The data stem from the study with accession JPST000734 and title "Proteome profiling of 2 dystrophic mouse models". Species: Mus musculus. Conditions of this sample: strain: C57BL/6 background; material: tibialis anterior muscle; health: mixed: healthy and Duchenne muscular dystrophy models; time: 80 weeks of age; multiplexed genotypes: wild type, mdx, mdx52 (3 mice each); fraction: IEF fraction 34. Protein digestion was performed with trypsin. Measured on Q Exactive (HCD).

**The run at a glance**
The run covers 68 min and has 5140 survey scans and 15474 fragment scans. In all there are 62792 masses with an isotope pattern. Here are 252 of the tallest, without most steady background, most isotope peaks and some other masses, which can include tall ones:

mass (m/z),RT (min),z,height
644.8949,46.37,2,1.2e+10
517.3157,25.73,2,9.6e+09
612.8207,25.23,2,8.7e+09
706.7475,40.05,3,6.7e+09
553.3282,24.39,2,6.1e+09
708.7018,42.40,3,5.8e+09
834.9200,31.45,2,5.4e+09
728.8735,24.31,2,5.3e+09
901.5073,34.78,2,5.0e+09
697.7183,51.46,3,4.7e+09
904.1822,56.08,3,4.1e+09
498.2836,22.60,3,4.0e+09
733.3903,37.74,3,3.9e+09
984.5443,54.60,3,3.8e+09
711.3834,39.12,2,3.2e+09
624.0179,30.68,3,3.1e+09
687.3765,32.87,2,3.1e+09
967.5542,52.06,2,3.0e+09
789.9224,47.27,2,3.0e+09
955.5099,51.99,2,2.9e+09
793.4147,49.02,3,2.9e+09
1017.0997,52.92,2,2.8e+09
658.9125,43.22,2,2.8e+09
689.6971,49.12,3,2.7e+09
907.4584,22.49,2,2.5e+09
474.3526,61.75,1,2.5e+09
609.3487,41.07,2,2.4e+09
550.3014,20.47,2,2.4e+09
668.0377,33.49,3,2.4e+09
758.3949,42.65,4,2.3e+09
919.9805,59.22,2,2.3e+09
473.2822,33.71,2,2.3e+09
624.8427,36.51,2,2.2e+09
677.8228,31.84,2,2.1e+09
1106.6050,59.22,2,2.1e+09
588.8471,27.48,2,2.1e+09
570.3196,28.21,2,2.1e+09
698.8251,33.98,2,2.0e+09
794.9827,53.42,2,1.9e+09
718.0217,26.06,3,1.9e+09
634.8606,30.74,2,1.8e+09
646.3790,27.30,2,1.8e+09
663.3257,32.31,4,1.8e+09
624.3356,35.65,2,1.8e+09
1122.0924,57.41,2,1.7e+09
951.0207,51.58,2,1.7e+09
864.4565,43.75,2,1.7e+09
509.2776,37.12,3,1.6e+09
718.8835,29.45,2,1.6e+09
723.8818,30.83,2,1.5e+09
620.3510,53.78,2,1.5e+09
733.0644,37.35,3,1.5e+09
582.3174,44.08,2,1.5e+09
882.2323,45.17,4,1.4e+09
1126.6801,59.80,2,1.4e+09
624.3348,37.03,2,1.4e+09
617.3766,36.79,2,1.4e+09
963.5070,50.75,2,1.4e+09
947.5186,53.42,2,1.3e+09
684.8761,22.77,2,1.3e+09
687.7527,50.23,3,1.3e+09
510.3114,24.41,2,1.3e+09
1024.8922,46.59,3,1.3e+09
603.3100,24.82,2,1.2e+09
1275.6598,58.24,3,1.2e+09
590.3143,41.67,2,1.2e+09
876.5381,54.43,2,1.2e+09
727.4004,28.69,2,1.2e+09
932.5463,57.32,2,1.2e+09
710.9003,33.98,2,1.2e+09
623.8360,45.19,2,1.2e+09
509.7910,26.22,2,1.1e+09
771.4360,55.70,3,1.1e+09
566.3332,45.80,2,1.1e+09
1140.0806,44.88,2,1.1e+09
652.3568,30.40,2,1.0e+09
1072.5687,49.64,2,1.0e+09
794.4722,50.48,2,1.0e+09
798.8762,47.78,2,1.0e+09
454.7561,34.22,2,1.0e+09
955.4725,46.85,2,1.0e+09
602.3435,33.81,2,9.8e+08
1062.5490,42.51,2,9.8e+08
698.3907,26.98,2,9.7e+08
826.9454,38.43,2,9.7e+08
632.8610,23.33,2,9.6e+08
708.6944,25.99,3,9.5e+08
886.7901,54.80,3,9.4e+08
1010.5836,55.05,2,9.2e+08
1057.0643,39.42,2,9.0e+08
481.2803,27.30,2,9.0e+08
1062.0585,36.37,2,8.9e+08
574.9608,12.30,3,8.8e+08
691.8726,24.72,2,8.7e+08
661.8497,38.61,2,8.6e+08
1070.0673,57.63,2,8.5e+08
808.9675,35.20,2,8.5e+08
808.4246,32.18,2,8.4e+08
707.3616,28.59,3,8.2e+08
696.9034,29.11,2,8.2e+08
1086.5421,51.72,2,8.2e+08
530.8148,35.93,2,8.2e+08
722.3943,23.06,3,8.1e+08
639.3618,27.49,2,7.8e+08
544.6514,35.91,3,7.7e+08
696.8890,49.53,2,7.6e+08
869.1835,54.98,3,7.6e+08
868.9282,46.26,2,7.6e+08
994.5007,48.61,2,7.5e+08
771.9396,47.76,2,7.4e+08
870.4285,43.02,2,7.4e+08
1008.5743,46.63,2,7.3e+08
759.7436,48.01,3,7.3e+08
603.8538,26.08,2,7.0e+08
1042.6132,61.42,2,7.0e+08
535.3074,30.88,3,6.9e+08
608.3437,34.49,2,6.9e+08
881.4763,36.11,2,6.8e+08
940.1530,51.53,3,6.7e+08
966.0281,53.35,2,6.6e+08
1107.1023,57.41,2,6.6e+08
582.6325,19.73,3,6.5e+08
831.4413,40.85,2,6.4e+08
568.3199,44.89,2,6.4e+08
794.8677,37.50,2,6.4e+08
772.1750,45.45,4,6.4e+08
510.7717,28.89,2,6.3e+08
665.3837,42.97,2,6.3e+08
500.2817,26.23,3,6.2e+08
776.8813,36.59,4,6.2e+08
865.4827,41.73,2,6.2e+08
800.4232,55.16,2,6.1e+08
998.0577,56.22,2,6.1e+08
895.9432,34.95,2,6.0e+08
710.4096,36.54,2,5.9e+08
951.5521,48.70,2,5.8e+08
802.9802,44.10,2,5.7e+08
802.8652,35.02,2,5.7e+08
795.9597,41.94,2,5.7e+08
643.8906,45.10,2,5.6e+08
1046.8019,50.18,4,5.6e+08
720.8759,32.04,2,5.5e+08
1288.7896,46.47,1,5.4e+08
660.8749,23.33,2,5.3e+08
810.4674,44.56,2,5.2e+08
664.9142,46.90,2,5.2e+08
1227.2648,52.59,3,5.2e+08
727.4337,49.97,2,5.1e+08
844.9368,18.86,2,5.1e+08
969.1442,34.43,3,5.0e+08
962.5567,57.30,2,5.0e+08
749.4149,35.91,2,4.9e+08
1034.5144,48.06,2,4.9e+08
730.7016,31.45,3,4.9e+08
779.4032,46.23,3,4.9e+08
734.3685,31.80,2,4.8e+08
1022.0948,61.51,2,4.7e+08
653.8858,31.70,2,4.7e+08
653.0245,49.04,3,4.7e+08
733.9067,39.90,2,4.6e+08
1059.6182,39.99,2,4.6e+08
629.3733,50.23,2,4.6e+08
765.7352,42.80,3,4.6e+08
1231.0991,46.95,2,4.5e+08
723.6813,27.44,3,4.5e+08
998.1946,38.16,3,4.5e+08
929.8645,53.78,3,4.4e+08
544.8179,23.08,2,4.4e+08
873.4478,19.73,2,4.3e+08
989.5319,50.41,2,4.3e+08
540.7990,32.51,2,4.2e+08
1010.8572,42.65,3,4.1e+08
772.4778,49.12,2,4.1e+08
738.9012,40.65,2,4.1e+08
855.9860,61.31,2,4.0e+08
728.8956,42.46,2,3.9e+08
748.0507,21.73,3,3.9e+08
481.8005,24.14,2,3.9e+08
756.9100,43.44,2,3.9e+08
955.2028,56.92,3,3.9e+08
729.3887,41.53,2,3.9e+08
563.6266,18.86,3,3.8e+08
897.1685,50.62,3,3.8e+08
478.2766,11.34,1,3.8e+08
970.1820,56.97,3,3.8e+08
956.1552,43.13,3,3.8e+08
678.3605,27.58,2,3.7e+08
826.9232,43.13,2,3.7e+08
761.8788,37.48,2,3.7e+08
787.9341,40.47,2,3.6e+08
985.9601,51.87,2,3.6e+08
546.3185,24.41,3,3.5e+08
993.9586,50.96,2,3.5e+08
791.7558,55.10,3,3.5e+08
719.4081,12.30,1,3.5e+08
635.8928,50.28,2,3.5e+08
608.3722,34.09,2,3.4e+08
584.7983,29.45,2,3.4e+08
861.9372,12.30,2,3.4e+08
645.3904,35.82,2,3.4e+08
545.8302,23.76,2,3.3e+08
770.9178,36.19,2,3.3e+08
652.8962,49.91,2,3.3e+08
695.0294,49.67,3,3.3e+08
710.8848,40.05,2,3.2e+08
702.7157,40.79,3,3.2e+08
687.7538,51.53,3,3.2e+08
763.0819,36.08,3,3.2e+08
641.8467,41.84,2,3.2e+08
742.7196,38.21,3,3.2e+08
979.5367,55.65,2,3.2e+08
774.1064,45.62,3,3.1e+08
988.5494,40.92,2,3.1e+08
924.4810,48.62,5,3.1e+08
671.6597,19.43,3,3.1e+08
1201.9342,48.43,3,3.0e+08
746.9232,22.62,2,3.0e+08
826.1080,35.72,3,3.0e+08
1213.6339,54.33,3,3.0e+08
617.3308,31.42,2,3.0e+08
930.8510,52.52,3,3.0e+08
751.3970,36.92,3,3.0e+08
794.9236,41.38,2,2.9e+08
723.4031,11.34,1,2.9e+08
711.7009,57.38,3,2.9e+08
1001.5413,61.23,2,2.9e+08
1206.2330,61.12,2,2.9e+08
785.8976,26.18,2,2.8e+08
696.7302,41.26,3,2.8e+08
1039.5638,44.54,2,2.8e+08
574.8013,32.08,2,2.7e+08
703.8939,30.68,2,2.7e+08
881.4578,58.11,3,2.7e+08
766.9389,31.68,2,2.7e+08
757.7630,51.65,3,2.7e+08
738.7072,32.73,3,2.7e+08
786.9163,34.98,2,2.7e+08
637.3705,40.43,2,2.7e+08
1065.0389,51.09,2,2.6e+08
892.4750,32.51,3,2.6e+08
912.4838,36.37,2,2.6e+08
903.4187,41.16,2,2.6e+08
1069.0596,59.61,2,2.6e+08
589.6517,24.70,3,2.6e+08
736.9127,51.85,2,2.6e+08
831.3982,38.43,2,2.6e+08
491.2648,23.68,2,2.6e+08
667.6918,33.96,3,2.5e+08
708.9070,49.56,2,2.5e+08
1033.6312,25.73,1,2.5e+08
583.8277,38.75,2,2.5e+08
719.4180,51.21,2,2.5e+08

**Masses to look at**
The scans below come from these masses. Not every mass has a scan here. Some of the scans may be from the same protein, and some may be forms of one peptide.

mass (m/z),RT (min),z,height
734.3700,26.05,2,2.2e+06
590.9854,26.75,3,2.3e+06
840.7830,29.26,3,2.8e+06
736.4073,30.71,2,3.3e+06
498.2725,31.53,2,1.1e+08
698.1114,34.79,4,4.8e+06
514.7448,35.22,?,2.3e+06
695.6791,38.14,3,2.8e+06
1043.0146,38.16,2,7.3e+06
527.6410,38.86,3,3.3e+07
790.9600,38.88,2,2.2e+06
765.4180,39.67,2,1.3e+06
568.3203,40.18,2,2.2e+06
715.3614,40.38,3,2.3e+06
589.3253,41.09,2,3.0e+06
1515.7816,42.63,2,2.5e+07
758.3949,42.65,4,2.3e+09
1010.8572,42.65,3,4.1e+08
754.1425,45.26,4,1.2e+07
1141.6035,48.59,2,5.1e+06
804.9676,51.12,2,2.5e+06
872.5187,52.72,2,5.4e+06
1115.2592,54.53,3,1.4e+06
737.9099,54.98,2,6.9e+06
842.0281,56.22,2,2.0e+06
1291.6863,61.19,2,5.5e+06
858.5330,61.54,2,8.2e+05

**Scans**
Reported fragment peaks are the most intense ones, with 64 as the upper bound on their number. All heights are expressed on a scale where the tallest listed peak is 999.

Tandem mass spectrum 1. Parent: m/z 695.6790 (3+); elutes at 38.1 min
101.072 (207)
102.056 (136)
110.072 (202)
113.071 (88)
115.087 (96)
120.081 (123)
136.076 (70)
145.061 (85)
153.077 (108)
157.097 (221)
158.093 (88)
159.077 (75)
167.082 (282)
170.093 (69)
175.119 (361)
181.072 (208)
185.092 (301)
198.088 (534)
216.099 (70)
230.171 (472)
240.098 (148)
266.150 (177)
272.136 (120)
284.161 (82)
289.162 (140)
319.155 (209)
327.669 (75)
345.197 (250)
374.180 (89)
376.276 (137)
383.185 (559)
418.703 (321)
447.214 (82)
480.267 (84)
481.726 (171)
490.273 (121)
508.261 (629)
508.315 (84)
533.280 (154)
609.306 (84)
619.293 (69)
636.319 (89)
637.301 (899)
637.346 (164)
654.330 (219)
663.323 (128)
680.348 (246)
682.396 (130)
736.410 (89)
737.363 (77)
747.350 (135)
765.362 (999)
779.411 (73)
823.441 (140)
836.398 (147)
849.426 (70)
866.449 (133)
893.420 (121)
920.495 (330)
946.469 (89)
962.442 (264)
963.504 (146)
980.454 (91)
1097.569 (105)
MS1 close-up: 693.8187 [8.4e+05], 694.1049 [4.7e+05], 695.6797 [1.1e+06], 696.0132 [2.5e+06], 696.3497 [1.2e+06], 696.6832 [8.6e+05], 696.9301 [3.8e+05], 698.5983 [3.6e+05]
Putative IDs:
#1 [+229.1629]-DYEQAGSAAPSVFSR[+0.9840]NR [90%]
Protein: Musculoskeletal embryonic nuclear protein 1 (Mustn1, Q99JI1)
Annotation:
m/z 765.362: b4
m/z 637.301: b3
m/z 508.261: b2
m/z 198.088: int. AGS-H2O
m/z 230.171: whole tag
m/z 175.119: y1
m/z 185.092: int. PS
m/z 167.082: int. PS-H2O
m/z 962.442: b7-H2O
m/z 345.197: b1
m/z 680.348: y5
m/z 157.097: int. PS-CO
m/z 101.072: imm(Q)
m/z 266.150: int. PSV-H2O
m/z 533.280: y4
m/z 836.398: b5
m/z 963.504: y8
m/z 289.162: y2
m/z 102.056: imm(E)
m/z 747.350: b4-H2O
m/z 866.449: y7
m/z 663.323: y5-NH3
m/z 120.081: imm(F)
m/z 893.420: b6
m/z 272.136: y2-NH3
m/z 980.454: b7
m/z 946.469: y8-NH3
m/z 158.093: y1-NH3
m/z 145.061: int. GS
m/z 480.267: a2
m/z 609.306: a3
m/z 284.161: int. PSV
m/z 737.363: a4
m/z 159.077: int. SA
m/z 779.411: y6
m/z 216.099: int. AGS
m/z 136.076: imm(Y)
m/z 849.426: y7-NH3
m/z 619.293: b3-H2O

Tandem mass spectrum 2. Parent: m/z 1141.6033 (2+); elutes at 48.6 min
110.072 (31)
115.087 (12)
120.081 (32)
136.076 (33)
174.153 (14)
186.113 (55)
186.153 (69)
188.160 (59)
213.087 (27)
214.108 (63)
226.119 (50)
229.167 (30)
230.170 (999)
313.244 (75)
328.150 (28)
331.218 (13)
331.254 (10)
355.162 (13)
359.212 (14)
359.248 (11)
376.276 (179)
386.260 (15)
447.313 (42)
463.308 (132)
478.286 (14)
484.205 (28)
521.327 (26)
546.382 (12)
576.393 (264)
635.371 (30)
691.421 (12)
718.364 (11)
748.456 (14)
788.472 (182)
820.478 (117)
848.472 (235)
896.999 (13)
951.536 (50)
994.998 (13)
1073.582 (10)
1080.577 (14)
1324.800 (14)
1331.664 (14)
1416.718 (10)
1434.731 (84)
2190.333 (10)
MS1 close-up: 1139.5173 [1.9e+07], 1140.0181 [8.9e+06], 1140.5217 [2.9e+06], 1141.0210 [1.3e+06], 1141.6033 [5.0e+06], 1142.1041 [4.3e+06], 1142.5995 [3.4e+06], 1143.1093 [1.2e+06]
Putative IDs:
#1 [+229.1629]-LNYK[+100.0160]PQEEYPDLSK[+229.1629] [90%]
Protein: Creatine kinase M-type (Ckm, P07310)
Annotation:
m/z 230.170: whole tag
m/z 576.393: y3
m/z 848.472: b4
m/z 788.472: y5
m/z 376.276: y1
m/z 463.308: y2
m/z 820.478: a4
m/z 1434.731: y10
m/z 951.536: y6
m/z 136.076: imm(Y)
m/z 484.205: int. PQEE
m/z 1080.577: y7
m/z 1331.664: b8
m/z 355.162: int. PQE
m/z 691.421: y4
m/z 359.248: y1-NH3
m/z 1416.718: y10-H2O
m/z 1073.582: b6

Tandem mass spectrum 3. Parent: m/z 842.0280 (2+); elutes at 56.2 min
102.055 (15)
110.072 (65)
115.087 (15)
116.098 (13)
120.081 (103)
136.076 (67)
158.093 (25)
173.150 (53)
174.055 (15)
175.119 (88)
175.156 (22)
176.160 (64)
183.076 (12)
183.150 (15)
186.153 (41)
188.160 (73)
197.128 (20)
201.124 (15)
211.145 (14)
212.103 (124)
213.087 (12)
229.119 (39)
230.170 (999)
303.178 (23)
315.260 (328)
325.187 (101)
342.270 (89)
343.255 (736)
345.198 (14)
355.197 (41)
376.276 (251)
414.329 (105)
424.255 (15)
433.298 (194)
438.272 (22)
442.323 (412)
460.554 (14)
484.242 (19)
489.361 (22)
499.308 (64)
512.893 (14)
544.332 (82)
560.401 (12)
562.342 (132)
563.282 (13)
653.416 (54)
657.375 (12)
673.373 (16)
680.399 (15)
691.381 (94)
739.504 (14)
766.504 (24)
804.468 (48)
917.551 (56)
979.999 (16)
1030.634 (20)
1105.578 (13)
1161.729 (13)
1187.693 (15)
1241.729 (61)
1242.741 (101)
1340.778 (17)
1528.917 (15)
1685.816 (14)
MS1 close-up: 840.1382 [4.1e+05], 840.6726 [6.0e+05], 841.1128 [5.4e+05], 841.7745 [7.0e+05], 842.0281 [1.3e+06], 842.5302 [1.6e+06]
Putative IDs:
#1 [+229.1629]-IVPNILLEQ[+0.9840]GK[+229.1629] [99%]
Protein: Citrate synthase, mitochondrial (Cs, Q9CZU6)
Annotation:
m/z 230.170: whole tag
m/z 343.255: b1
m/z 442.323: b2
m/z 315.260: a1
m/z 376.276: y1
m/z 433.298: y2
m/z 562.342: y3
m/z 212.103: int. PN
m/z 414.329: a2
m/z 325.187: int. PNI
m/z 691.381: y4
m/z 544.332: y3-H2O
m/z 1241.729: y9
m/z 917.551: y6
m/z 653.416: b4
m/z 804.468: y5
m/z 766.504: b5
m/z 438.272: int. PNIL
m/z 1030.634: y7
m/z 197.128: int. VP
m/z 673.373: y4-H2O
m/z 424.255: int. VPNI
m/z 680.399: int. PNILLE
m/z 102.055: imm(E)

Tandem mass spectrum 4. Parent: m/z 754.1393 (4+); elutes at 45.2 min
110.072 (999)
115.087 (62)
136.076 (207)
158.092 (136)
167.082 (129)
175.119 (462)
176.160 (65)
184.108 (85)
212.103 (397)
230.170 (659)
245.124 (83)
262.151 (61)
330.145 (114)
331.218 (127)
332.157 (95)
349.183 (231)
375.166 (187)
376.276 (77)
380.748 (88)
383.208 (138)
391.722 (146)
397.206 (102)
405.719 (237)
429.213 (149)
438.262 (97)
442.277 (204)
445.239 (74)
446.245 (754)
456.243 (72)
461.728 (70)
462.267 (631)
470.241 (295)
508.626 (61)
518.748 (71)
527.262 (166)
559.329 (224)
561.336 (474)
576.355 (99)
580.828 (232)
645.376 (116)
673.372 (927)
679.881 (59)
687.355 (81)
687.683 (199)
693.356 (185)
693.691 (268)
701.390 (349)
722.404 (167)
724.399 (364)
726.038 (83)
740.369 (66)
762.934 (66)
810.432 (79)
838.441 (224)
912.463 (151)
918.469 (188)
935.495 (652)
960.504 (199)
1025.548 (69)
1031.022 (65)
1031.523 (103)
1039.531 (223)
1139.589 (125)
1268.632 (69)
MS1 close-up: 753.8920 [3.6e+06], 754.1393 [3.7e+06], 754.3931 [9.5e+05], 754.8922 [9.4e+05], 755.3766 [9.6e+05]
Putative IDs: unassigned

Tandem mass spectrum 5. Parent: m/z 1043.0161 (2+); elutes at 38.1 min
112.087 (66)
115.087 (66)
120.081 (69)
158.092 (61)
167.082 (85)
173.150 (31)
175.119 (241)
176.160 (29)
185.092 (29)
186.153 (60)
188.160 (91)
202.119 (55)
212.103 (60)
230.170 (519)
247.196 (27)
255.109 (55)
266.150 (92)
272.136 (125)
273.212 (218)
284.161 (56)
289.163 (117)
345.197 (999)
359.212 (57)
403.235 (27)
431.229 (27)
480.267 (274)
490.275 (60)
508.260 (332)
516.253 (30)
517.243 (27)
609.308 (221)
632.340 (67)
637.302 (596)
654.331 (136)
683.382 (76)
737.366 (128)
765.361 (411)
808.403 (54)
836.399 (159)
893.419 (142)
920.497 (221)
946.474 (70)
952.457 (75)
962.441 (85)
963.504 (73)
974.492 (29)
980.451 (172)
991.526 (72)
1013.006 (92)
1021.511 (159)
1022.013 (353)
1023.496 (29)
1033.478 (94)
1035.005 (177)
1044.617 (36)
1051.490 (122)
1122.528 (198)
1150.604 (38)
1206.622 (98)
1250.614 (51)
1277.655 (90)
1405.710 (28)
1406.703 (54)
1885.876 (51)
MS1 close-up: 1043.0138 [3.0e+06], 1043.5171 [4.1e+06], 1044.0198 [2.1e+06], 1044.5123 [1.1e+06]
The same neutral mass as scan 1, at another charge and at about the same time. Shared peaks include that scan's b3, b4, b5, b6, b7, y1, y2 and y8.
Putative IDs:
#1 [+229.1629]-DYEQAGSAAPSVFSR[+0.9840]NR [90%]
Protein: Musculoskeletal embryonic nuclear protein 1 (Mustn1, Q99JI1)
Annotation:
m/z 345.197: b1
m/z 637.302: b3
m/z 230.170: whole tag
m/z 765.361: b4
m/z 508.260: b2
m/z 480.267: a2
m/z 175.119: y1
m/z 609.308: a3
m/z 1122.528: b9
m/z 980.451: b7
m/z 836.399: b5
m/z 893.419: b6
m/z 737.366: a4
m/z 272.136: y2-NH3
m/z 1051.490: b8
m/z 289.163: y2
m/z 1033.478: b8-H2O
m/z 266.150: int. PSV-H2O
m/z 962.441: b7-H2O
m/z 167.082: int. PS-H2O
m/z 952.457: a7
m/z 963.504: y8
m/z 946.474: y8-NH3
m/z 120.081: imm(F)
m/z 112.087: imm(R-NH3)
m/z 158.092: y1-NH3
m/z 284.161: int. PSV
m/z 808.403: a5
m/z 516.253: y4-NH3
m/z 185.092: int. PS
m/z 1023.496: a8
m/z 431.229: int. PSVF

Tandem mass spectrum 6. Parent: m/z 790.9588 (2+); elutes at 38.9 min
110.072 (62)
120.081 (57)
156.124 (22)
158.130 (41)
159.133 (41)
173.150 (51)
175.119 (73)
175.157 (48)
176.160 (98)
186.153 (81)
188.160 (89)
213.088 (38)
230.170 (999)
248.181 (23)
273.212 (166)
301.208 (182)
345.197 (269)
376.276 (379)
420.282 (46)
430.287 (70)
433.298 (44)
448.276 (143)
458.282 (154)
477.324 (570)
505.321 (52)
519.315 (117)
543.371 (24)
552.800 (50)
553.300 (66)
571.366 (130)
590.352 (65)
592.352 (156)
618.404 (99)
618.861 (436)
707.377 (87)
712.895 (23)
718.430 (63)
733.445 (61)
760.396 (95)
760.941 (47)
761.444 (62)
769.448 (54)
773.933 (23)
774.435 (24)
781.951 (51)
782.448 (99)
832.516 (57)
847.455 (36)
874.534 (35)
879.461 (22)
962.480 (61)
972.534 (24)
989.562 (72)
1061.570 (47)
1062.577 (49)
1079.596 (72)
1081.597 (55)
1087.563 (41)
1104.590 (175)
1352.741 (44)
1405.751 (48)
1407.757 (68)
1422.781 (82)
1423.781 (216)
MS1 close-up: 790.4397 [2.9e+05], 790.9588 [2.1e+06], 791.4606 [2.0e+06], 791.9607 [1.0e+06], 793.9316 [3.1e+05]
Putative IDs:
#1 [+229.1629]-DLLFRDDTK[+229.1629] [99%]
Protein: Serotransferrin (Tf, Q921I1)
Annotation:
m/z 230.170: whole tag
m/z 477.324: y2
m/z 618.861: y8++
m/z 376.276: y1
m/z 345.197: b1
m/z 1104.590: b7
m/z 592.352: y3
m/z 458.282: b2
m/z 571.366: b3
m/z 782.448: prec-NH3++
m/z 707.377: y4
m/z 989.562: b6
m/z 430.287: a2
m/z 553.300: b7++ M+1
m/z 718.430: b4
m/z 120.081: imm(F)
m/z 781.951: prec-H2O++
m/z 552.800: b7++
m/z 1087.563: b7-NH3
m/z 874.534: b5
m/z 972.534: b6-NH3
m/z 543.371: a3
Probably co-isolated: [+229.1629]-AFAAQEDLEK[+229.1629], 2+, precursor 790.44. Ions: b2 448.276, y2 505.321, b3 519.315, b4 590.352, y3 618.404, b6 847.455, b7 962.480, y7 1061.570

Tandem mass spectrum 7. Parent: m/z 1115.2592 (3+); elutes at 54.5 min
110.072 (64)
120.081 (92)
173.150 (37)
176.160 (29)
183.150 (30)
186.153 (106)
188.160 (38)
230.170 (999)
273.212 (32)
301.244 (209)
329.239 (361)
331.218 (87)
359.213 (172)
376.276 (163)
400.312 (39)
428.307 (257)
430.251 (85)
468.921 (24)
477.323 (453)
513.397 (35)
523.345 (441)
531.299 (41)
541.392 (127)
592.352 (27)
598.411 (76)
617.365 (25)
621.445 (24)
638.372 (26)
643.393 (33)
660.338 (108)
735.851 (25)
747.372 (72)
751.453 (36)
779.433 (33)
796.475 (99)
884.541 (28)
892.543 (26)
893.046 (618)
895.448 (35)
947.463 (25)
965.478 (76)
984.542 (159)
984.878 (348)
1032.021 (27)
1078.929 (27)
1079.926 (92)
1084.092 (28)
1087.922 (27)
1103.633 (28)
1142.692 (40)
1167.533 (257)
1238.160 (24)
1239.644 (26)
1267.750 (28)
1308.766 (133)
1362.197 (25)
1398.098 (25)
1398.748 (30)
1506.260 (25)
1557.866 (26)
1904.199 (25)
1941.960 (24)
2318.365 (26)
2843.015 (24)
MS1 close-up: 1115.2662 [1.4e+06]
Putative IDs:
#1 [+229.1629]-VVIGM[+15.9949]DVAASEFYRNGK[+229.1629]YDLDFK[+229.1629] at M+3 [85%]
Protein: Beta-enolase (Eno3, P21550)
Annotation:
m/z 230.170: whole tag
m/z 523.345: y2
m/z 329.239: b1
m/z 428.307: b2
m/z 301.244: a1
m/z 376.276: y1
m/z 541.392: b3
m/z 796.475: b6-CH4SO
m/z 120.081: imm(F)
m/z 598.411: b4
m/z 400.312: a2
m/z 751.453: y4
m/z 513.397: a3
m/z 779.433: y9++
m/z 638.372: y3
m/z 1557.866: y9
m/z 1238.160: b18++

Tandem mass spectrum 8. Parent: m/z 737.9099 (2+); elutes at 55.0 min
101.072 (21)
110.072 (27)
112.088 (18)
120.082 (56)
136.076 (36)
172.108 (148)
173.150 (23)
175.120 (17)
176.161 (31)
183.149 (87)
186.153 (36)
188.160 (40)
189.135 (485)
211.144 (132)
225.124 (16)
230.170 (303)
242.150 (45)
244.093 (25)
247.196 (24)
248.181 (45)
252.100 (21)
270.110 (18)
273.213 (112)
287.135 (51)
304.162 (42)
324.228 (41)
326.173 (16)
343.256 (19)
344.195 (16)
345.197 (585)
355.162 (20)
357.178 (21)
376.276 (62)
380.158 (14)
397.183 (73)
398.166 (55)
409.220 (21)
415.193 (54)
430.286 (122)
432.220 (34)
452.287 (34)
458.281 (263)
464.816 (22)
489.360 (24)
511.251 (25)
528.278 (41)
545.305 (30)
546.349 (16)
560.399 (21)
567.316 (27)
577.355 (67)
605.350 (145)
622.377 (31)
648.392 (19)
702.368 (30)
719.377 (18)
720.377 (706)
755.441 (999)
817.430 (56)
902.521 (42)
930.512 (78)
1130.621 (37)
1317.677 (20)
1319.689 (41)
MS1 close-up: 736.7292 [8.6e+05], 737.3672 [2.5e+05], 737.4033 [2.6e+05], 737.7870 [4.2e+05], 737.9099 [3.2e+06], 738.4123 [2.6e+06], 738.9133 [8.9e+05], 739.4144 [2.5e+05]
Putative IDs:
#1 [+229.1629]-DLFDPIIQDR[+14.0157] [90%]
Protein: Creatine kinase M-type (Ckm, P07310)
Annotation:
m/z 755.441: y6
m/z 720.377: b4
m/z 345.197: b1
m/z 189.135: y1
m/z 230.170: whole tag
m/z 458.281: b2
m/z 172.108: y1-NH3
m/z 605.350: b3
m/z 211.144: int. PI
m/z 430.286: a2
m/z 183.149: int. PI-CO
m/z 930.512: b6
m/z 577.355: a3
m/z 120.082: imm(F)
m/z 817.430: b5
m/z 415.193: y3-NH3
m/z 287.135: y2-NH3
m/z 242.150: int. IQ
m/z 902.521: a6
m/z 304.162: y2
m/z 324.228: int. PII
m/z 528.278: y4-NH3
m/z 1130.621: y9
m/z 432.220: y3
m/z 452.287: int. PIIQ
m/z 545.305: y4
m/z 702.368: b4-H2O
m/z 567.316: int. PIIQD
m/z 244.093: int. QD
m/z 357.178: int. IQD
m/z 101.072: imm(Q)
m/z 326.173: int. DPI

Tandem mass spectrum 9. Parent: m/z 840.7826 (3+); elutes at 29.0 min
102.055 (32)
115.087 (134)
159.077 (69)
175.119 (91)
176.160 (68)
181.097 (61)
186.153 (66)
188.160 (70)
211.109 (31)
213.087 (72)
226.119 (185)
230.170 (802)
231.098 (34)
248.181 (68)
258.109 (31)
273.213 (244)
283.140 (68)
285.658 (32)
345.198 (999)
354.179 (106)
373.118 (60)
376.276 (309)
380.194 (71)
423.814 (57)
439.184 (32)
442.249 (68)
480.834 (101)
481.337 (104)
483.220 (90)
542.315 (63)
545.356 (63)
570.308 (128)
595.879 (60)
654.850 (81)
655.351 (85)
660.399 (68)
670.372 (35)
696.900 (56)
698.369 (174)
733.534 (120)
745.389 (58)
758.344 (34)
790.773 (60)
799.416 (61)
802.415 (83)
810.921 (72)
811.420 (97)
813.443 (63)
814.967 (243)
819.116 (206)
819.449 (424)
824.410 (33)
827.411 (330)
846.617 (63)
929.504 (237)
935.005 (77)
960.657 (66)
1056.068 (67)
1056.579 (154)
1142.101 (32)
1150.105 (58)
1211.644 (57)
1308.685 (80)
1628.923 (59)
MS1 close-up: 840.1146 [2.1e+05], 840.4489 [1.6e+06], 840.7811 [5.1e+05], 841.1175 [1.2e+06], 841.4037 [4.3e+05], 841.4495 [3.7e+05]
Putative IDs:
#1 [+229.1629]-DPQQEPM[+15.9949]EETENLK[+229.1629]K[+229.1629] at M+1 [90%]
#2 [+229.1629]-DPQQEP[+15.9949]MEETENLK[+229.1629]K[+229.1629] at M+1 [10%]
The doubt is over which residue is modified.
Protein: Pericentriolar material 1 protein (Pcm1, Q9R0L6)
Annotation (first sequence):
m/z 345.198: b1
m/z 230.170: whole tag
m/z 819.449: prec-CH4SO+++ M+1
m/z 827.411: b5
m/z 376.276: y1
m/z 819.116: prec-CH4SO+++
m/z 698.369: b4
m/z 570.308: b3
m/z 733.534: y2
m/z 354.179: int. PQQ
m/z 481.337: y4++ M+1
m/z 480.834: y4++
m/z 483.220: int. PQQE
m/z 442.249: b2
m/z 660.399: y7++
m/z 960.657: y4
m/z 545.356: y5++
m/z 846.617: y3
m/z 542.315: a3
m/z 799.416: a5
m/z 595.879: y6++
m/z 1628.923: y10-CH4SO
m/z 423.814: y3++
m/z 670.372: a4
m/z 102.055: imm(E)

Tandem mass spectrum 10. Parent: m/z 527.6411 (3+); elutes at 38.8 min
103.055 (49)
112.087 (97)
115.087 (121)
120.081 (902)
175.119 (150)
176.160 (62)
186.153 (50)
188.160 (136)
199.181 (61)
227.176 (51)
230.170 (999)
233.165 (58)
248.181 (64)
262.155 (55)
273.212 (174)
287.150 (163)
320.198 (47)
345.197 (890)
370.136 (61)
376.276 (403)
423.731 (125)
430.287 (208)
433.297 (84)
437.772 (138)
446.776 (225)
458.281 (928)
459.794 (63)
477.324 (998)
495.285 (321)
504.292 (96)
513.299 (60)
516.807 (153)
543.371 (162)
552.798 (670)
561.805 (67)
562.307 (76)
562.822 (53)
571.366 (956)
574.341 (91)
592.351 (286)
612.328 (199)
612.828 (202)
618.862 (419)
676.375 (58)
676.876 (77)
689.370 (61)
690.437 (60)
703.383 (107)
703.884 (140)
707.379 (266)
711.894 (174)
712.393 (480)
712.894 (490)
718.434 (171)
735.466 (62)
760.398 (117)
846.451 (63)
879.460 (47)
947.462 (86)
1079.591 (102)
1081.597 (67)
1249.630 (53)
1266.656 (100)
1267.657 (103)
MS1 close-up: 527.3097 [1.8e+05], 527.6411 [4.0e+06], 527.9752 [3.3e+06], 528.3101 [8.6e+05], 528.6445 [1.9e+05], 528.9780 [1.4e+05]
The same neutral mass as scan 6, at another charge and at about the same time. Shared peaks include scan 6's b3, b4, b7++, y1, y2, y3, y4 and y8++.
Putative IDs:
#1 [+229.1629]-DLLFRDDTK[+229.1629] [99%]
Protein: Serotransferrin (Tf, Q921I1)
Annotation:
m/z 230.170: whole tag
m/z 477.324: y2
m/z 571.366: b3
m/z 458.281: b2
m/z 120.081: imm(F)
m/z 345.197: b1
m/z 552.798: b7++
m/z 618.862: y8++
m/z 376.276: y1
m/z 495.285: b6++
m/z 592.351: y3
m/z 707.379: y4
m/z 430.287: a2
m/z 718.434: b4
m/z 543.371: a3
m/z 437.772: b5++
m/z 423.731: y5-NH3++
m/z 112.087: imm(R-NH3)
m/z 574.341: y3-H2O
m/z 846.451: y5-NH3
m/z 199.181: int. LL-CO
m/z 689.370: y4-H2O
m/z 690.437: a4
m/z 227.176: int. LL

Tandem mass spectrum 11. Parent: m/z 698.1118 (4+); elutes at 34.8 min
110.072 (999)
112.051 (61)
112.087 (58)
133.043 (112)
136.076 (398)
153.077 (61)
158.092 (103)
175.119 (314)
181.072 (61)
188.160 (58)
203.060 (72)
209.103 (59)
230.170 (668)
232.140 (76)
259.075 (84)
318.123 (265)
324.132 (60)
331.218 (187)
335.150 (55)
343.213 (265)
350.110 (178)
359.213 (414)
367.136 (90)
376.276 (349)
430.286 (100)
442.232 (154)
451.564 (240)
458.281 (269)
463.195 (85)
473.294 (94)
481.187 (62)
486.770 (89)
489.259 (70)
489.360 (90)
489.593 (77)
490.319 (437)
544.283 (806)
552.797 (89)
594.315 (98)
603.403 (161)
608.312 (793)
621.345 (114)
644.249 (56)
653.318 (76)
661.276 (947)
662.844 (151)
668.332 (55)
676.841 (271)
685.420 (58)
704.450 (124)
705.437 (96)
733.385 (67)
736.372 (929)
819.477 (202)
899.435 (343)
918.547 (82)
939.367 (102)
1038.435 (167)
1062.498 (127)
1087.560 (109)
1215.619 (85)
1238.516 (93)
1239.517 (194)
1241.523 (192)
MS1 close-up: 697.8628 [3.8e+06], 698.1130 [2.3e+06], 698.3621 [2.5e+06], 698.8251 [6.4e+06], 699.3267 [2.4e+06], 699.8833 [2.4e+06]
Putative IDs:
#1 [+229.1629]-ARLDSAEDQHLVEM[+15.9949]EDTLNK[+229.1629] at M+1 [99%]
Protein: CAP-Gly domain-containing linker protein 1 (Clip1, Q922J3)
Annotation:
m/z 110.072: imm(H)
m/z 544.283: b8++
m/z 608.312: b9++
m/z 230.170: whole tag
m/z 490.319: y2
m/z 376.276: y1
m/z 676.841: b10++
m/z 343.213: b4++
m/z 451.564: b10+++
m/z 819.477: y5
m/z 603.403: y3
m/z 704.450: y4
m/z 1087.560: b8
m/z 473.294: y2-NH3
m/z 486.770: b7++
m/z 1215.619: b9
m/z 489.593: b11+++ M+1
m/z 489.259: b11+++
m/z 733.385: b11++
m/z 685.420: b4
m/z 112.087: imm(R-NH3)
m/z 668.332: b10-NH3++

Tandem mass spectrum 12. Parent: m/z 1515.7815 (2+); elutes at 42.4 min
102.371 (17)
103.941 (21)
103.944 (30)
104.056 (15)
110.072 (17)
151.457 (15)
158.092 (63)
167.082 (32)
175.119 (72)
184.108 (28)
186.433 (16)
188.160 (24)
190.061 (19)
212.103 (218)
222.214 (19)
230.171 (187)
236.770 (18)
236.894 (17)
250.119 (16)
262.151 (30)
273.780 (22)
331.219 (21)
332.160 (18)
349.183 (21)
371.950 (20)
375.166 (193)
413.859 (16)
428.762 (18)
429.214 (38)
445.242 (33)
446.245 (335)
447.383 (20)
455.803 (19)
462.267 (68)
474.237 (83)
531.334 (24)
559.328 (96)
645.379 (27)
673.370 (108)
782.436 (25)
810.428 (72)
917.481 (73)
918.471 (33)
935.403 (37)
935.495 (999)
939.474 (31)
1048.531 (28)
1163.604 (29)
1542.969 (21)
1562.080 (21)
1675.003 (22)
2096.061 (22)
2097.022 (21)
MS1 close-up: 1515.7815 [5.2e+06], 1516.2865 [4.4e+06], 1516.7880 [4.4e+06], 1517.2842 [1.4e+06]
Putative IDs:
#1 [+229.1629]-TDLNHENLK[+229.1629]GGDDLDPNYVLSSR [99%]
Protein: Creatine kinase M-type (Ckm, P07310)
Annotation:
m/z 935.495: y8
m/z 446.245: b2
m/z 212.103: int. PN
m/z 375.166: int. PNY
m/z 230.171: whole tag
m/z 673.370: b4
m/z 559.328: b3
m/z 474.237: int. PNYV
m/z 917.481: y8-H2O
m/z 810.428: b5
m/z 175.119: y1
m/z 462.267: y4
m/z 158.092: y1-NH3
m/z 445.242: y4-NH3
m/z 918.471: y8-NH3
m/z 939.474: b6
m/z 262.151: y2
m/z 1163.604: y10
m/z 1048.531: b15++
m/z 184.108: int. PN-CO
m/z 645.379: a4
m/z 782.436: a5
m/z 531.334: a3
m/z 2096.061: b15
m/z 349.183: y3
m/z 331.219: b1
m/z 332.160: y3-NH3
m/z 110.072: imm(H)

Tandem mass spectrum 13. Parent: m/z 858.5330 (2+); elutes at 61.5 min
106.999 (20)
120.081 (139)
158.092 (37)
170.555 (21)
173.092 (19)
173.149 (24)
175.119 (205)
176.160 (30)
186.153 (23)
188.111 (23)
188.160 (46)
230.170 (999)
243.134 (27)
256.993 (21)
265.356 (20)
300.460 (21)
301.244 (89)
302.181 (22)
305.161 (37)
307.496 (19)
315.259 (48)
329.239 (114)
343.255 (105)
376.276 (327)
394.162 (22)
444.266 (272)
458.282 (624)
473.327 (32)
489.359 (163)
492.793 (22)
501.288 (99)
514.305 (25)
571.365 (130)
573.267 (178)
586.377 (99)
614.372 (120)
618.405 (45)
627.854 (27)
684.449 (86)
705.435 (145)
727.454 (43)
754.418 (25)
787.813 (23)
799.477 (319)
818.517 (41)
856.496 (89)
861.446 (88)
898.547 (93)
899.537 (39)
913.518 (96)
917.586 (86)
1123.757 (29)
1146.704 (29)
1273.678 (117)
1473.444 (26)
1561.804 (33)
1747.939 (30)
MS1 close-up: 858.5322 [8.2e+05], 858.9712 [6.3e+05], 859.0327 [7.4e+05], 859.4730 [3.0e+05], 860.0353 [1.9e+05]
Putative IDs:
#1 [+229.1629]-LDILDVLSEIK[+229.1629] [99%]
Protein: Adenylosuccinate synthetase isozyme 1 (Adss1, P28650)
Annotation:
m/z 230.170: whole tag
m/z 458.282: b2
m/z 376.276: y1
m/z 799.477: b5
m/z 489.359: y2
m/z 705.435: y4
m/z 571.365: b3
m/z 343.255: b1
m/z 898.547: b6
m/z 917.586: y6
m/z 684.449: b4
m/z 315.259: a1
m/z 618.405: y3
m/z 818.517: y5

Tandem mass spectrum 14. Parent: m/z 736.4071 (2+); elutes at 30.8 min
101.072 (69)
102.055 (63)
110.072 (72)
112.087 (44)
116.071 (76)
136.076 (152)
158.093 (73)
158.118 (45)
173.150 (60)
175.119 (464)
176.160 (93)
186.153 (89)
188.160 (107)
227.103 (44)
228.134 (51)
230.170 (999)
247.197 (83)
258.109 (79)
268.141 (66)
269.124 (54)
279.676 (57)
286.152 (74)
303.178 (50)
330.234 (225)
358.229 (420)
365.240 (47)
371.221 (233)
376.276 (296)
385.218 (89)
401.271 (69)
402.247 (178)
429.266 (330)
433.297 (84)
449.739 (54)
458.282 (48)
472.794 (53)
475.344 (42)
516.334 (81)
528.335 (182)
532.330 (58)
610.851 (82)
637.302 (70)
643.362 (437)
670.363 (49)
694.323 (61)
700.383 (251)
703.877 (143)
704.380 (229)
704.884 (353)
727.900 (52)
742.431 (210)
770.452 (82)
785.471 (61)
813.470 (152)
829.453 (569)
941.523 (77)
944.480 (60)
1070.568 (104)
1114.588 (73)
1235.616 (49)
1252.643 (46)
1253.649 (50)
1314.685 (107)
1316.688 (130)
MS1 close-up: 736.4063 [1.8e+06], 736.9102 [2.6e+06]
Putative IDs:
#1 [+229.1629]-QAVDGLQEVQR [99%]
Protein: Adenylosuccinate synthetase isozyme 1 (Adss1, P28650)
Annotation:
m/z 230.170: whole tag
m/z 829.453: y7
m/z 175.119: y1
m/z 643.362: b4
m/z 358.229: b1
m/z 429.266: b2
m/z 700.383: b5
m/z 330.234: a1
m/z 528.335: b3
m/z 402.247: y3
m/z 813.470: b6
m/z 1070.568: b8
m/z 385.218: y3-NH3
m/z 258.109: int. QE
m/z 941.523: b7
m/z 286.152: y2-NH3
m/z 1114.588: y10
m/z 158.093: y1-NH3
m/z 101.072: imm(Q)
m/z 401.271: a2
m/z 102.055: imm(E)
m/z 785.471: a6
m/z 944.480: y8
m/z 727.900: prec-NH3++
m/z 228.134: int. VQ
m/z 303.178: y2
m/z 112.087: imm(R-NH3)

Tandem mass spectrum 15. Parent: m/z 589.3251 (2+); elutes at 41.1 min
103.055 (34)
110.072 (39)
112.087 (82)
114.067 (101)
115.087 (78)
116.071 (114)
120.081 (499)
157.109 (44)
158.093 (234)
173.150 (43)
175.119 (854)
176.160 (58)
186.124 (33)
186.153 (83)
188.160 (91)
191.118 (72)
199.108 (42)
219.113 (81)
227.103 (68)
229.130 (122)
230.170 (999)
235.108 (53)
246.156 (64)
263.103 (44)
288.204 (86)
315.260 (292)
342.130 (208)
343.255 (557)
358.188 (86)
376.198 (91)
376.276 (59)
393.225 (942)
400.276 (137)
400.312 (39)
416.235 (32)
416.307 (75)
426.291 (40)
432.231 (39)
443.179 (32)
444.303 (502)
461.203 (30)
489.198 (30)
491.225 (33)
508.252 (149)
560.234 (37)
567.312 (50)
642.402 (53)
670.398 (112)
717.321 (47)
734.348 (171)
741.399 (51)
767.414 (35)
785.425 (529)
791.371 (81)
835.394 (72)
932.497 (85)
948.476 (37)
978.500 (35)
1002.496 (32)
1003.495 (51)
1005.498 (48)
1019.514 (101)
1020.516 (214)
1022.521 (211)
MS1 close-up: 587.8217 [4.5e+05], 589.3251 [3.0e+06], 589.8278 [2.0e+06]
Putative IDs:
#1 [+229.1629]-LTPEDFAR [99%]
Protein: Vacuolar protein sorting-associated protein VTA1 homolog (Vta1, Q9CR26)
Annotation:
m/z 230.170: whole tag
m/z 393.225: y3
m/z 175.119: y1
m/z 343.255: b1
m/z 785.425: b5
m/z 444.303: b2
m/z 120.081: imm(F)
m/z 315.260: a1
m/z 158.093: y1-NH3
m/z 342.130: int. PED
m/z 734.348: y6
m/z 508.252: y4
m/z 229.130: y2-NH3
m/z 670.398: b4
m/z 376.198: y3-NH3
m/z 932.497: b6
m/z 112.087: imm(R-NH3)
m/z 219.113: int. FA
m/z 416.307: a2
m/z 835.394: y7
m/z 191.118: int. FA-CO
m/z 227.103: int. PE
m/z 246.156: y2
m/z 642.402: a4
m/z 235.108: int. DF-CO
m/z 717.321: y6-NH3
m/z 157.109: y1-H2O
m/z 263.103: int. DF
m/z 199.108: int. TP
m/z 426.291: b2-H2O
m/z 560.234: int. PEDFA
m/z 767.414: b5-H2O
m/z 491.225: y4-NH3
m/z 443.179: int. TPED
m/z 489.198: int. PEDF

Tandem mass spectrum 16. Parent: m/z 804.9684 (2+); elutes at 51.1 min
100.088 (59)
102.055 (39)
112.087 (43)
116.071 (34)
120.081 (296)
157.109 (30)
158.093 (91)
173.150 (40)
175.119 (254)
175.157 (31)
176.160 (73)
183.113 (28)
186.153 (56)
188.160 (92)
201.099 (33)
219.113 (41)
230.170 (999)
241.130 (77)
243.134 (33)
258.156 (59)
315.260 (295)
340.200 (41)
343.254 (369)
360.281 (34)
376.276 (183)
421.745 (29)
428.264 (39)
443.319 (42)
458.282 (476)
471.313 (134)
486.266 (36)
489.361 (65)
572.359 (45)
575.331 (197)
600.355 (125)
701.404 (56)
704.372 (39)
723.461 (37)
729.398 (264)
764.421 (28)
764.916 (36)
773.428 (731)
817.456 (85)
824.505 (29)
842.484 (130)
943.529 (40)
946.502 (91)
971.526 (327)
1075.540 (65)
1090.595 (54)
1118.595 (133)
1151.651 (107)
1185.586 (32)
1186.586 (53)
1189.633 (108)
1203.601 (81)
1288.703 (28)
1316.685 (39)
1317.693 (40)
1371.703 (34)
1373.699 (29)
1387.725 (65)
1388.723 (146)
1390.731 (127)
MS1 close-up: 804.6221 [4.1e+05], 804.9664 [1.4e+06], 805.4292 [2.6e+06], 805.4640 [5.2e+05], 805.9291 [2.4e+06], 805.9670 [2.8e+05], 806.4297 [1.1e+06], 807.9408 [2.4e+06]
Putative IDs:
#1 [+229.1629]-LDPTQ[+0.9840]TSFLK[+229.1629] [95%]
Protein: Protein NDRG2 (Ndrg2, Q9QYG0)
Annotation:
m/z 230.170: whole tag
m/z 458.282: b2
m/z 343.254: b1
m/z 120.081: imm(F)
m/z 315.260: a1
m/z 376.276: y1
m/z 1151.651: y8
m/z 489.361: y2
m/z 723.461: y4
m/z 824.505: y5

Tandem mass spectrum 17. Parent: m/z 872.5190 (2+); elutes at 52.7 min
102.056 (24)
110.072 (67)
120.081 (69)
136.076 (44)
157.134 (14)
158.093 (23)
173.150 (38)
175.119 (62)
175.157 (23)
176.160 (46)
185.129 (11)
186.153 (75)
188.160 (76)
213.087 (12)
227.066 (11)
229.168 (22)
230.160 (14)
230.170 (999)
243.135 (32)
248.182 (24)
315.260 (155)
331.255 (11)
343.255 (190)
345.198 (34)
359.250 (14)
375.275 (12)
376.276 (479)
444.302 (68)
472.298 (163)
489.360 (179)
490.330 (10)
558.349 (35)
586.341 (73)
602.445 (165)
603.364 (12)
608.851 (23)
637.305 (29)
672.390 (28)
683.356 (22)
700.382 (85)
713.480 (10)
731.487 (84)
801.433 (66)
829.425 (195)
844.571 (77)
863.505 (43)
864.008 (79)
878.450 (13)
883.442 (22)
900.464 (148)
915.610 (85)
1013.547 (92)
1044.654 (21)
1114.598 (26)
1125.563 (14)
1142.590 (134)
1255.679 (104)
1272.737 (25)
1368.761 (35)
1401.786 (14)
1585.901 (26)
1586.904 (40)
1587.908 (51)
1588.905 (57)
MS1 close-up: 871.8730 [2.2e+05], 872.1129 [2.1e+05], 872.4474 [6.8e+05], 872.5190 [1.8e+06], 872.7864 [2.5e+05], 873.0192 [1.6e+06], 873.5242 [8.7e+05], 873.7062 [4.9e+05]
Putative IDs:
#1 [+229.1629]-LENNEALELLK[+229.1629] [99%]
Protein: Beta-enolase (Eno3, P21550)
Annotation:
m/z 230.170: whole tag
m/z 376.276: y1
m/z 829.425: b5
m/z 343.255: b1
m/z 489.360: y2
m/z 602.445: y3
m/z 472.298: b2
m/z 315.260: a1
m/z 900.464: b6
m/z 1142.590: b8
m/z 1255.679: b9
m/z 1013.547: b7
m/z 915.610: y6
m/z 700.382: b4
m/z 731.487: y4
m/z 864.008: prec-NH3++
m/z 844.571: y5
m/z 586.341: b3
m/z 444.302: a2
m/z 801.433: a5
m/z 863.505: prec-H2O++
m/z 558.349: a3
m/z 1368.761: b10
m/z 243.135: int. LE
m/z 672.390: a4
m/z 1114.598: a8
m/z 1272.737: y9
m/z 102.056: imm(E)
m/z 883.442: b6-NH3
m/z 683.356: b4-NH3
m/z 1044.654: y7
m/z 359.250: y1-NH3
m/z 1401.786: y10
m/z 157.134: int. AL-CO
m/z 1125.563: b8-NH3
m/z 185.129: int. AL
m/z 713.480: y4-H2O

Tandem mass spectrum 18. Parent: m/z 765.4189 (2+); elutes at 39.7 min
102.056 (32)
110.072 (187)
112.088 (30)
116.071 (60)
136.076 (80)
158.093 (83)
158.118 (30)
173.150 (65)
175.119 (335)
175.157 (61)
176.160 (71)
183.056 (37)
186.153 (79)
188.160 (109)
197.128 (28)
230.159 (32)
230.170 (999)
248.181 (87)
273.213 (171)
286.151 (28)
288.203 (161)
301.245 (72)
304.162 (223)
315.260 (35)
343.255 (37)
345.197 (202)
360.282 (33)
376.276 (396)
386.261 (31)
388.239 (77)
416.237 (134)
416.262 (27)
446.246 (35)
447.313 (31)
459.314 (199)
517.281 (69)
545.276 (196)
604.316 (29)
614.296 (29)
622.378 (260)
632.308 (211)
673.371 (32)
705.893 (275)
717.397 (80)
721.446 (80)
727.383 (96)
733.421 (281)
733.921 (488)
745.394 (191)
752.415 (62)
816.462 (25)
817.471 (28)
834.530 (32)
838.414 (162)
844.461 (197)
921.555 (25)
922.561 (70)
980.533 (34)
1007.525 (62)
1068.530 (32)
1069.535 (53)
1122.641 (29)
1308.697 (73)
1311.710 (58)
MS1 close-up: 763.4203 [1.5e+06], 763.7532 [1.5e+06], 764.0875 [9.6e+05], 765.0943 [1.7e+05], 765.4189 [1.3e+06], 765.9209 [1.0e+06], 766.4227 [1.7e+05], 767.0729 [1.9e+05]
Putative IDs:
#1 [+229.1629]-DAESLVYM[+15.9949]K[+229.1629] [99%]
Protein: Protein arginine methyltransferase NDUFAF7, mitochondrial (Ndufaf7, Q9CWG8)
Annotation:
m/z 230.170: whole tag
m/z 733.921: prec-CH4SO++ M+1
m/z 376.276: y1
m/z 733.421: prec-CH4SO++
m/z 622.378: y3-CH4SO
m/z 632.308: b4
m/z 345.197: b1
m/z 459.314: y2-CH4SO
m/z 844.461: b6
m/z 545.276: b3
m/z 745.394: b5
m/z 416.237: b2
m/z 727.383: b5-H2O
m/z 136.076: imm(Y)
m/z 717.397: a5
m/z 721.446: y4-CH4SO
m/z 388.239: a2
m/z 517.281: a3
m/z 1007.525: b7
m/z 102.056: imm(E)
m/z 834.530: y5-CH4SO
m/z 614.296: b4-H2O
m/z 604.316: a4
m/z 921.555: y6-CH4SO
m/z 816.462: a6

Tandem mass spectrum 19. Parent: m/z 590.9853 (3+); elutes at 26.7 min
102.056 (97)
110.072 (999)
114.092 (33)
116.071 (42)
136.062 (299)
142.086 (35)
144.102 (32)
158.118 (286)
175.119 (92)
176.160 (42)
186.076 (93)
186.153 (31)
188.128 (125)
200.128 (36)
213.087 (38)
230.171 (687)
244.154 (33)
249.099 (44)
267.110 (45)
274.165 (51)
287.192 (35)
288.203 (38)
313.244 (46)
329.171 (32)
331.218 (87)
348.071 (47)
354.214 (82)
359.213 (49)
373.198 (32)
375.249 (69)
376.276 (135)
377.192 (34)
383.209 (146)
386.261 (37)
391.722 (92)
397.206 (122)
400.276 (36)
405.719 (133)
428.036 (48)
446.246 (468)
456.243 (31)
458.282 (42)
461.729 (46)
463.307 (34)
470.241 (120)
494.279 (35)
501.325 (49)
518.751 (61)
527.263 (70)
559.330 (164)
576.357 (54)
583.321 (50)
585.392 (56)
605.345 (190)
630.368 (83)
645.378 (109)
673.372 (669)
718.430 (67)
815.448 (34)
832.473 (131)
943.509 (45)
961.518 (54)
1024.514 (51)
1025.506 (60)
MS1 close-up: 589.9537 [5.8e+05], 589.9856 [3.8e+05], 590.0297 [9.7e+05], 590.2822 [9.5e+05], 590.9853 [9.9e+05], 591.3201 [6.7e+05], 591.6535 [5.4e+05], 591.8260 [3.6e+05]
Against scan 12, the neutral mass is about 1259.61 Da lighter. Shared peaks include scan 12's b1, b2, b3 and b4.
Putative IDs:
#1 [+229.1629]-TDLNHENLK[+229.1629]GGD [99%]
Protein: Creatine kinase M-type (Ckm, P07310)
Annotation:
m/z 110.072: imm(H)
m/z 230.171: whole tag
m/z 673.372: b4
m/z 446.246: b2
m/z 605.345: y4
m/z 559.330: b3
m/z 405.719: b5++
m/z 832.473: y6
m/z 397.206: b5-NH3++
m/z 470.241: b6++
m/z 645.378: a4
m/z 102.056: imm(E)
m/z 331.218: b1
m/z 527.263: b7++
m/z 718.430: y5
m/z 518.751: b7-NH3++
m/z 585.392: int. NLK[+229.1629]
m/z 961.518: y7
m/z 461.729: b6-NH3++
m/z 943.509: y7-H2O
m/z 267.110: int. HE
m/z 249.099: int. HE-H2O
m/z 815.448: y6-NH3

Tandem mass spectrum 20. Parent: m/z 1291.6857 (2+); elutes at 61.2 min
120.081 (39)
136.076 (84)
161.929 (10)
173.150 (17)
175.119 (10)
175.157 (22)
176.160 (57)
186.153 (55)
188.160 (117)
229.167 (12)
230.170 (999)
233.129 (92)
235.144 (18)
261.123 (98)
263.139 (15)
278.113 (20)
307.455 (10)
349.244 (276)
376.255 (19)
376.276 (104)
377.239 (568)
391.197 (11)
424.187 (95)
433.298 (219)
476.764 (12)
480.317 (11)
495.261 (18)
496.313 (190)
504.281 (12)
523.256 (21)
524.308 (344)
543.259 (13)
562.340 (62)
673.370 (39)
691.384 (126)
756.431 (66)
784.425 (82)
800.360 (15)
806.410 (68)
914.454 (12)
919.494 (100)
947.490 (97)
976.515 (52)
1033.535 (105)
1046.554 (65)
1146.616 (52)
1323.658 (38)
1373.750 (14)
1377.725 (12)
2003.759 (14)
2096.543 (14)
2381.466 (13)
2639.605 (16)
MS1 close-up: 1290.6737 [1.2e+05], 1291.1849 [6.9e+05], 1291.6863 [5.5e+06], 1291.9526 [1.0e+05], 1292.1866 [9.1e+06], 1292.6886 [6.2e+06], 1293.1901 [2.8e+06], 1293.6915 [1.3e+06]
Putative IDs:
#1 [+229.1629]-FFPYYVYNIIGGLDEEGK[+229.1629] [99%]
Protein: Proteasome subunit beta type-1 (Psmb1, O09061)
Annotation:
m/z 230.170: whole tag
m/z 377.239: b1
m/z 524.308: b2
m/z 349.244: a1
m/z 433.298: y2
m/z 496.313: a2
m/z 691.384: y4
m/z 1033.535: y8
m/z 376.276: y1
m/z 919.494: y6
m/z 261.123: int. PY
m/z 947.490: b5
m/z 424.187: int. PYY
m/z 233.129: int. PY-CO
m/z 136.076: imm(Y)
m/z 784.425: b4
m/z 806.410: y5
m/z 756.431: a4
m/z 1046.554: b6
m/z 562.340: y3
m/z 976.515: y7
m/z 1146.616: y9
m/z 673.370: y4-H2O
m/z 120.081: imm(F)
m/z 1323.658: b8
m/z 523.256: int. PYYV
m/z 278.113: int. YN
m/z 235.144: int. YV-CO
m/z 800.360: int. PYYVYN
m/z 263.139: int. YV
m/z 1373.750: y11
m/z 504.281: int. YNII
m/z 391.197: int. YNI

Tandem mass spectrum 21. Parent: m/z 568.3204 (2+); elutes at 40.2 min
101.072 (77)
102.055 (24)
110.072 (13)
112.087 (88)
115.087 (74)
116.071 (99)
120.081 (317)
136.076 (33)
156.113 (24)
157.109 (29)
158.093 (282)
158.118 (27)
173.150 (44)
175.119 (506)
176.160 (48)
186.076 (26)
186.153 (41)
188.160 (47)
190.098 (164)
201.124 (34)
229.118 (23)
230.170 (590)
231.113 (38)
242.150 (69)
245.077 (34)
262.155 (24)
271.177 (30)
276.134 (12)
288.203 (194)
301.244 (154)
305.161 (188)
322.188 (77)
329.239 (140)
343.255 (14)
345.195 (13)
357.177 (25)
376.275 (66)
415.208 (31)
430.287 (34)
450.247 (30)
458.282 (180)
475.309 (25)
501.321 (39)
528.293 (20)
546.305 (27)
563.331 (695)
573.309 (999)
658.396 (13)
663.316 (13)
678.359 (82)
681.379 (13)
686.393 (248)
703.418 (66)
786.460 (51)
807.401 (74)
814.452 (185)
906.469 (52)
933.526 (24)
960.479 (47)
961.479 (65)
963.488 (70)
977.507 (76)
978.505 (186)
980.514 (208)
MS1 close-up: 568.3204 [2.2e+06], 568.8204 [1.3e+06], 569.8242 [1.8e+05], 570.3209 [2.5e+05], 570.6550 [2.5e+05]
Putative IDs:
#1 [+229.1629]-VEDLQFR [99%]
Protein: CAP-Gly domain-containing linker protein 1 (Clip1, Q922J3) (or a close relative)
Annotation:
m/z 573.309: b3
m/z 563.331: y4
m/z 230.170: whole tag
m/z 175.119: y1
m/z 120.081: imm(F)
m/z 158.093: y1-NH3
m/z 686.393: b4
m/z 305.161: y2-NH3
m/z 814.452: b5
m/z 458.282: b2
m/z 301.244: a1
m/z 329.239: b1
m/z 112.087: imm(R-NH3)
m/z 678.359: y5
m/z 322.188: y2
m/z 101.072: imm(Q)
m/z 807.401: y6
m/z 242.150: int. LQ
m/z 786.460: a5
m/z 430.287: a2
m/z 245.077: int. ED
m/z 201.124: int. DL-CO
m/z 450.247: y3
m/z 157.109: y1-H2O
m/z 546.305: y4-NH3
m/z 357.177: int. DLQ
m/z 102.055: imm(E)
m/z 229.118: int. DL
m/z 658.396: a4
m/z 276.134: int. QF

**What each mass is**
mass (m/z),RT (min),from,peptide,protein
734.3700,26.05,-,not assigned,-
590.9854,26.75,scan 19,[+229.1629]-TDLNHENLK[+229.1629]GGD,Ckm
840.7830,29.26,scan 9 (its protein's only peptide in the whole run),[+229.1629]-DPQQEPM[+15.9949]EETENLK[+229.1629]K[+229.1629] at M+1 (site uncertain),Pcm1 (rests on one peptide)
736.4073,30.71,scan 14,[+229.1629]-QAVDGLQEVQR,Adss1
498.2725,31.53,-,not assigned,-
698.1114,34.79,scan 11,[+229.1629]-ARLDSAEDQHLVEM[+15.9949]EDTLNK[+229.1629] at M+1,Clip1
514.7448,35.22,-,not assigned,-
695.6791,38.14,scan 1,[+229.1629]-DYEQAGSAAPSVFSR[+0.9840]NR,Mustn1
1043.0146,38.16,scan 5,[+229.1629]-DYEQAGSAAPSVFSR[+0.9840]NR,Mustn1
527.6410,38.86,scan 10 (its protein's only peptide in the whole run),[+229.1629]-DLLFRDDTK[+229.1629],Tf (rests on one peptide)
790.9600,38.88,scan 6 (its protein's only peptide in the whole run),[+229.1629]-DLLFRDDTK[+229.1629],Tf (rests on one peptide)
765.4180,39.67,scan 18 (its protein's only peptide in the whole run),[+229.1629]-DAESLVYM[+15.9949]K[+229.1629],Ndufaf7 (rests on one peptide)
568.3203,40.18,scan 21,[+229.1629]-VEDLQFR,Clip1 (or a close relative)
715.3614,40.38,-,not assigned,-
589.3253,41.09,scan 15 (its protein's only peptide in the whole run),[+229.1629]-LTPEDFAR,Vta1 (rests on one peptide)
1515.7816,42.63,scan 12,[+229.1629]-TDLNHENLK[+229.1629]GGDDLDPNYVLSSR,Ckm
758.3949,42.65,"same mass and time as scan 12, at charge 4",[+229.1629]-TDLNHENLK[+229.1629]GGDDLDPNYVLSSR,Ckm
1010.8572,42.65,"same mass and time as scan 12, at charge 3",[+229.1629]-TDLNHENLK[+229.1629]GGDDLDPNYVLSSR,Ckm
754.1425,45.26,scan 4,not assigned,-
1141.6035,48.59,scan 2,[+229.1629]-LNYK[+100.0160]PQEEYPDLSK[+229.1629],Ckm
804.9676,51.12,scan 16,[+229.1629]-LDPTQ[+0.9840]TSFLK[+229.1629],Ndrg2
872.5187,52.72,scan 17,[+229.1629]-LENNEALELLK[+229.1629],Eno3
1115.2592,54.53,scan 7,[+229.1629]-VVIGM[+15.9949]DVAASEFYRNGK[+229.1629]YDLDFK[+229.1629] at M+3,Eno3
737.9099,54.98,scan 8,[+229.1629]-DLFDPIIQDR[+14.0157],Ckm
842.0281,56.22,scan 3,[+229.1629]-IVPNILLEQ[+0.9840]GK[+229.1629],Cs
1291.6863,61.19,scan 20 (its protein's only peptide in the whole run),[+229.1629]-FFPYYVYNIIGGLDEEGK[+229.1629],Psmb1 (rests on one peptide)
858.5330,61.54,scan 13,[+229.1629]-LDILDVLSEIK[+229.1629],Adss1

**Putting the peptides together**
- Scans 2, 8, 12 and 19: 4 peptides of Creatine kinase M-type (Ckm, P07310). These scans cover residues 12-25, 87-96 and 108-130 of its 381 residues.
- Scans 7 and 17: 2 peptides of Beta-enolase (Eno3, P21550). These scans cover residues 218-228 and 240-262 of its 434 residues.
- Scans 11 and 21: 2 peptides of CAP-Gly domain-containing linker protein 1 (Clip1, Q922J3). These scans cover residues 437-443 and 668-687 of its 1391 residues. 1 of the peptides could also come from a close relative.
- Scans 13 and 14: 2 peptides of Adenylosuccinate synthetase isozyme 1 (Adss1, P28650). These scans cover residues 142-152 and 364-374 of its 457 residues.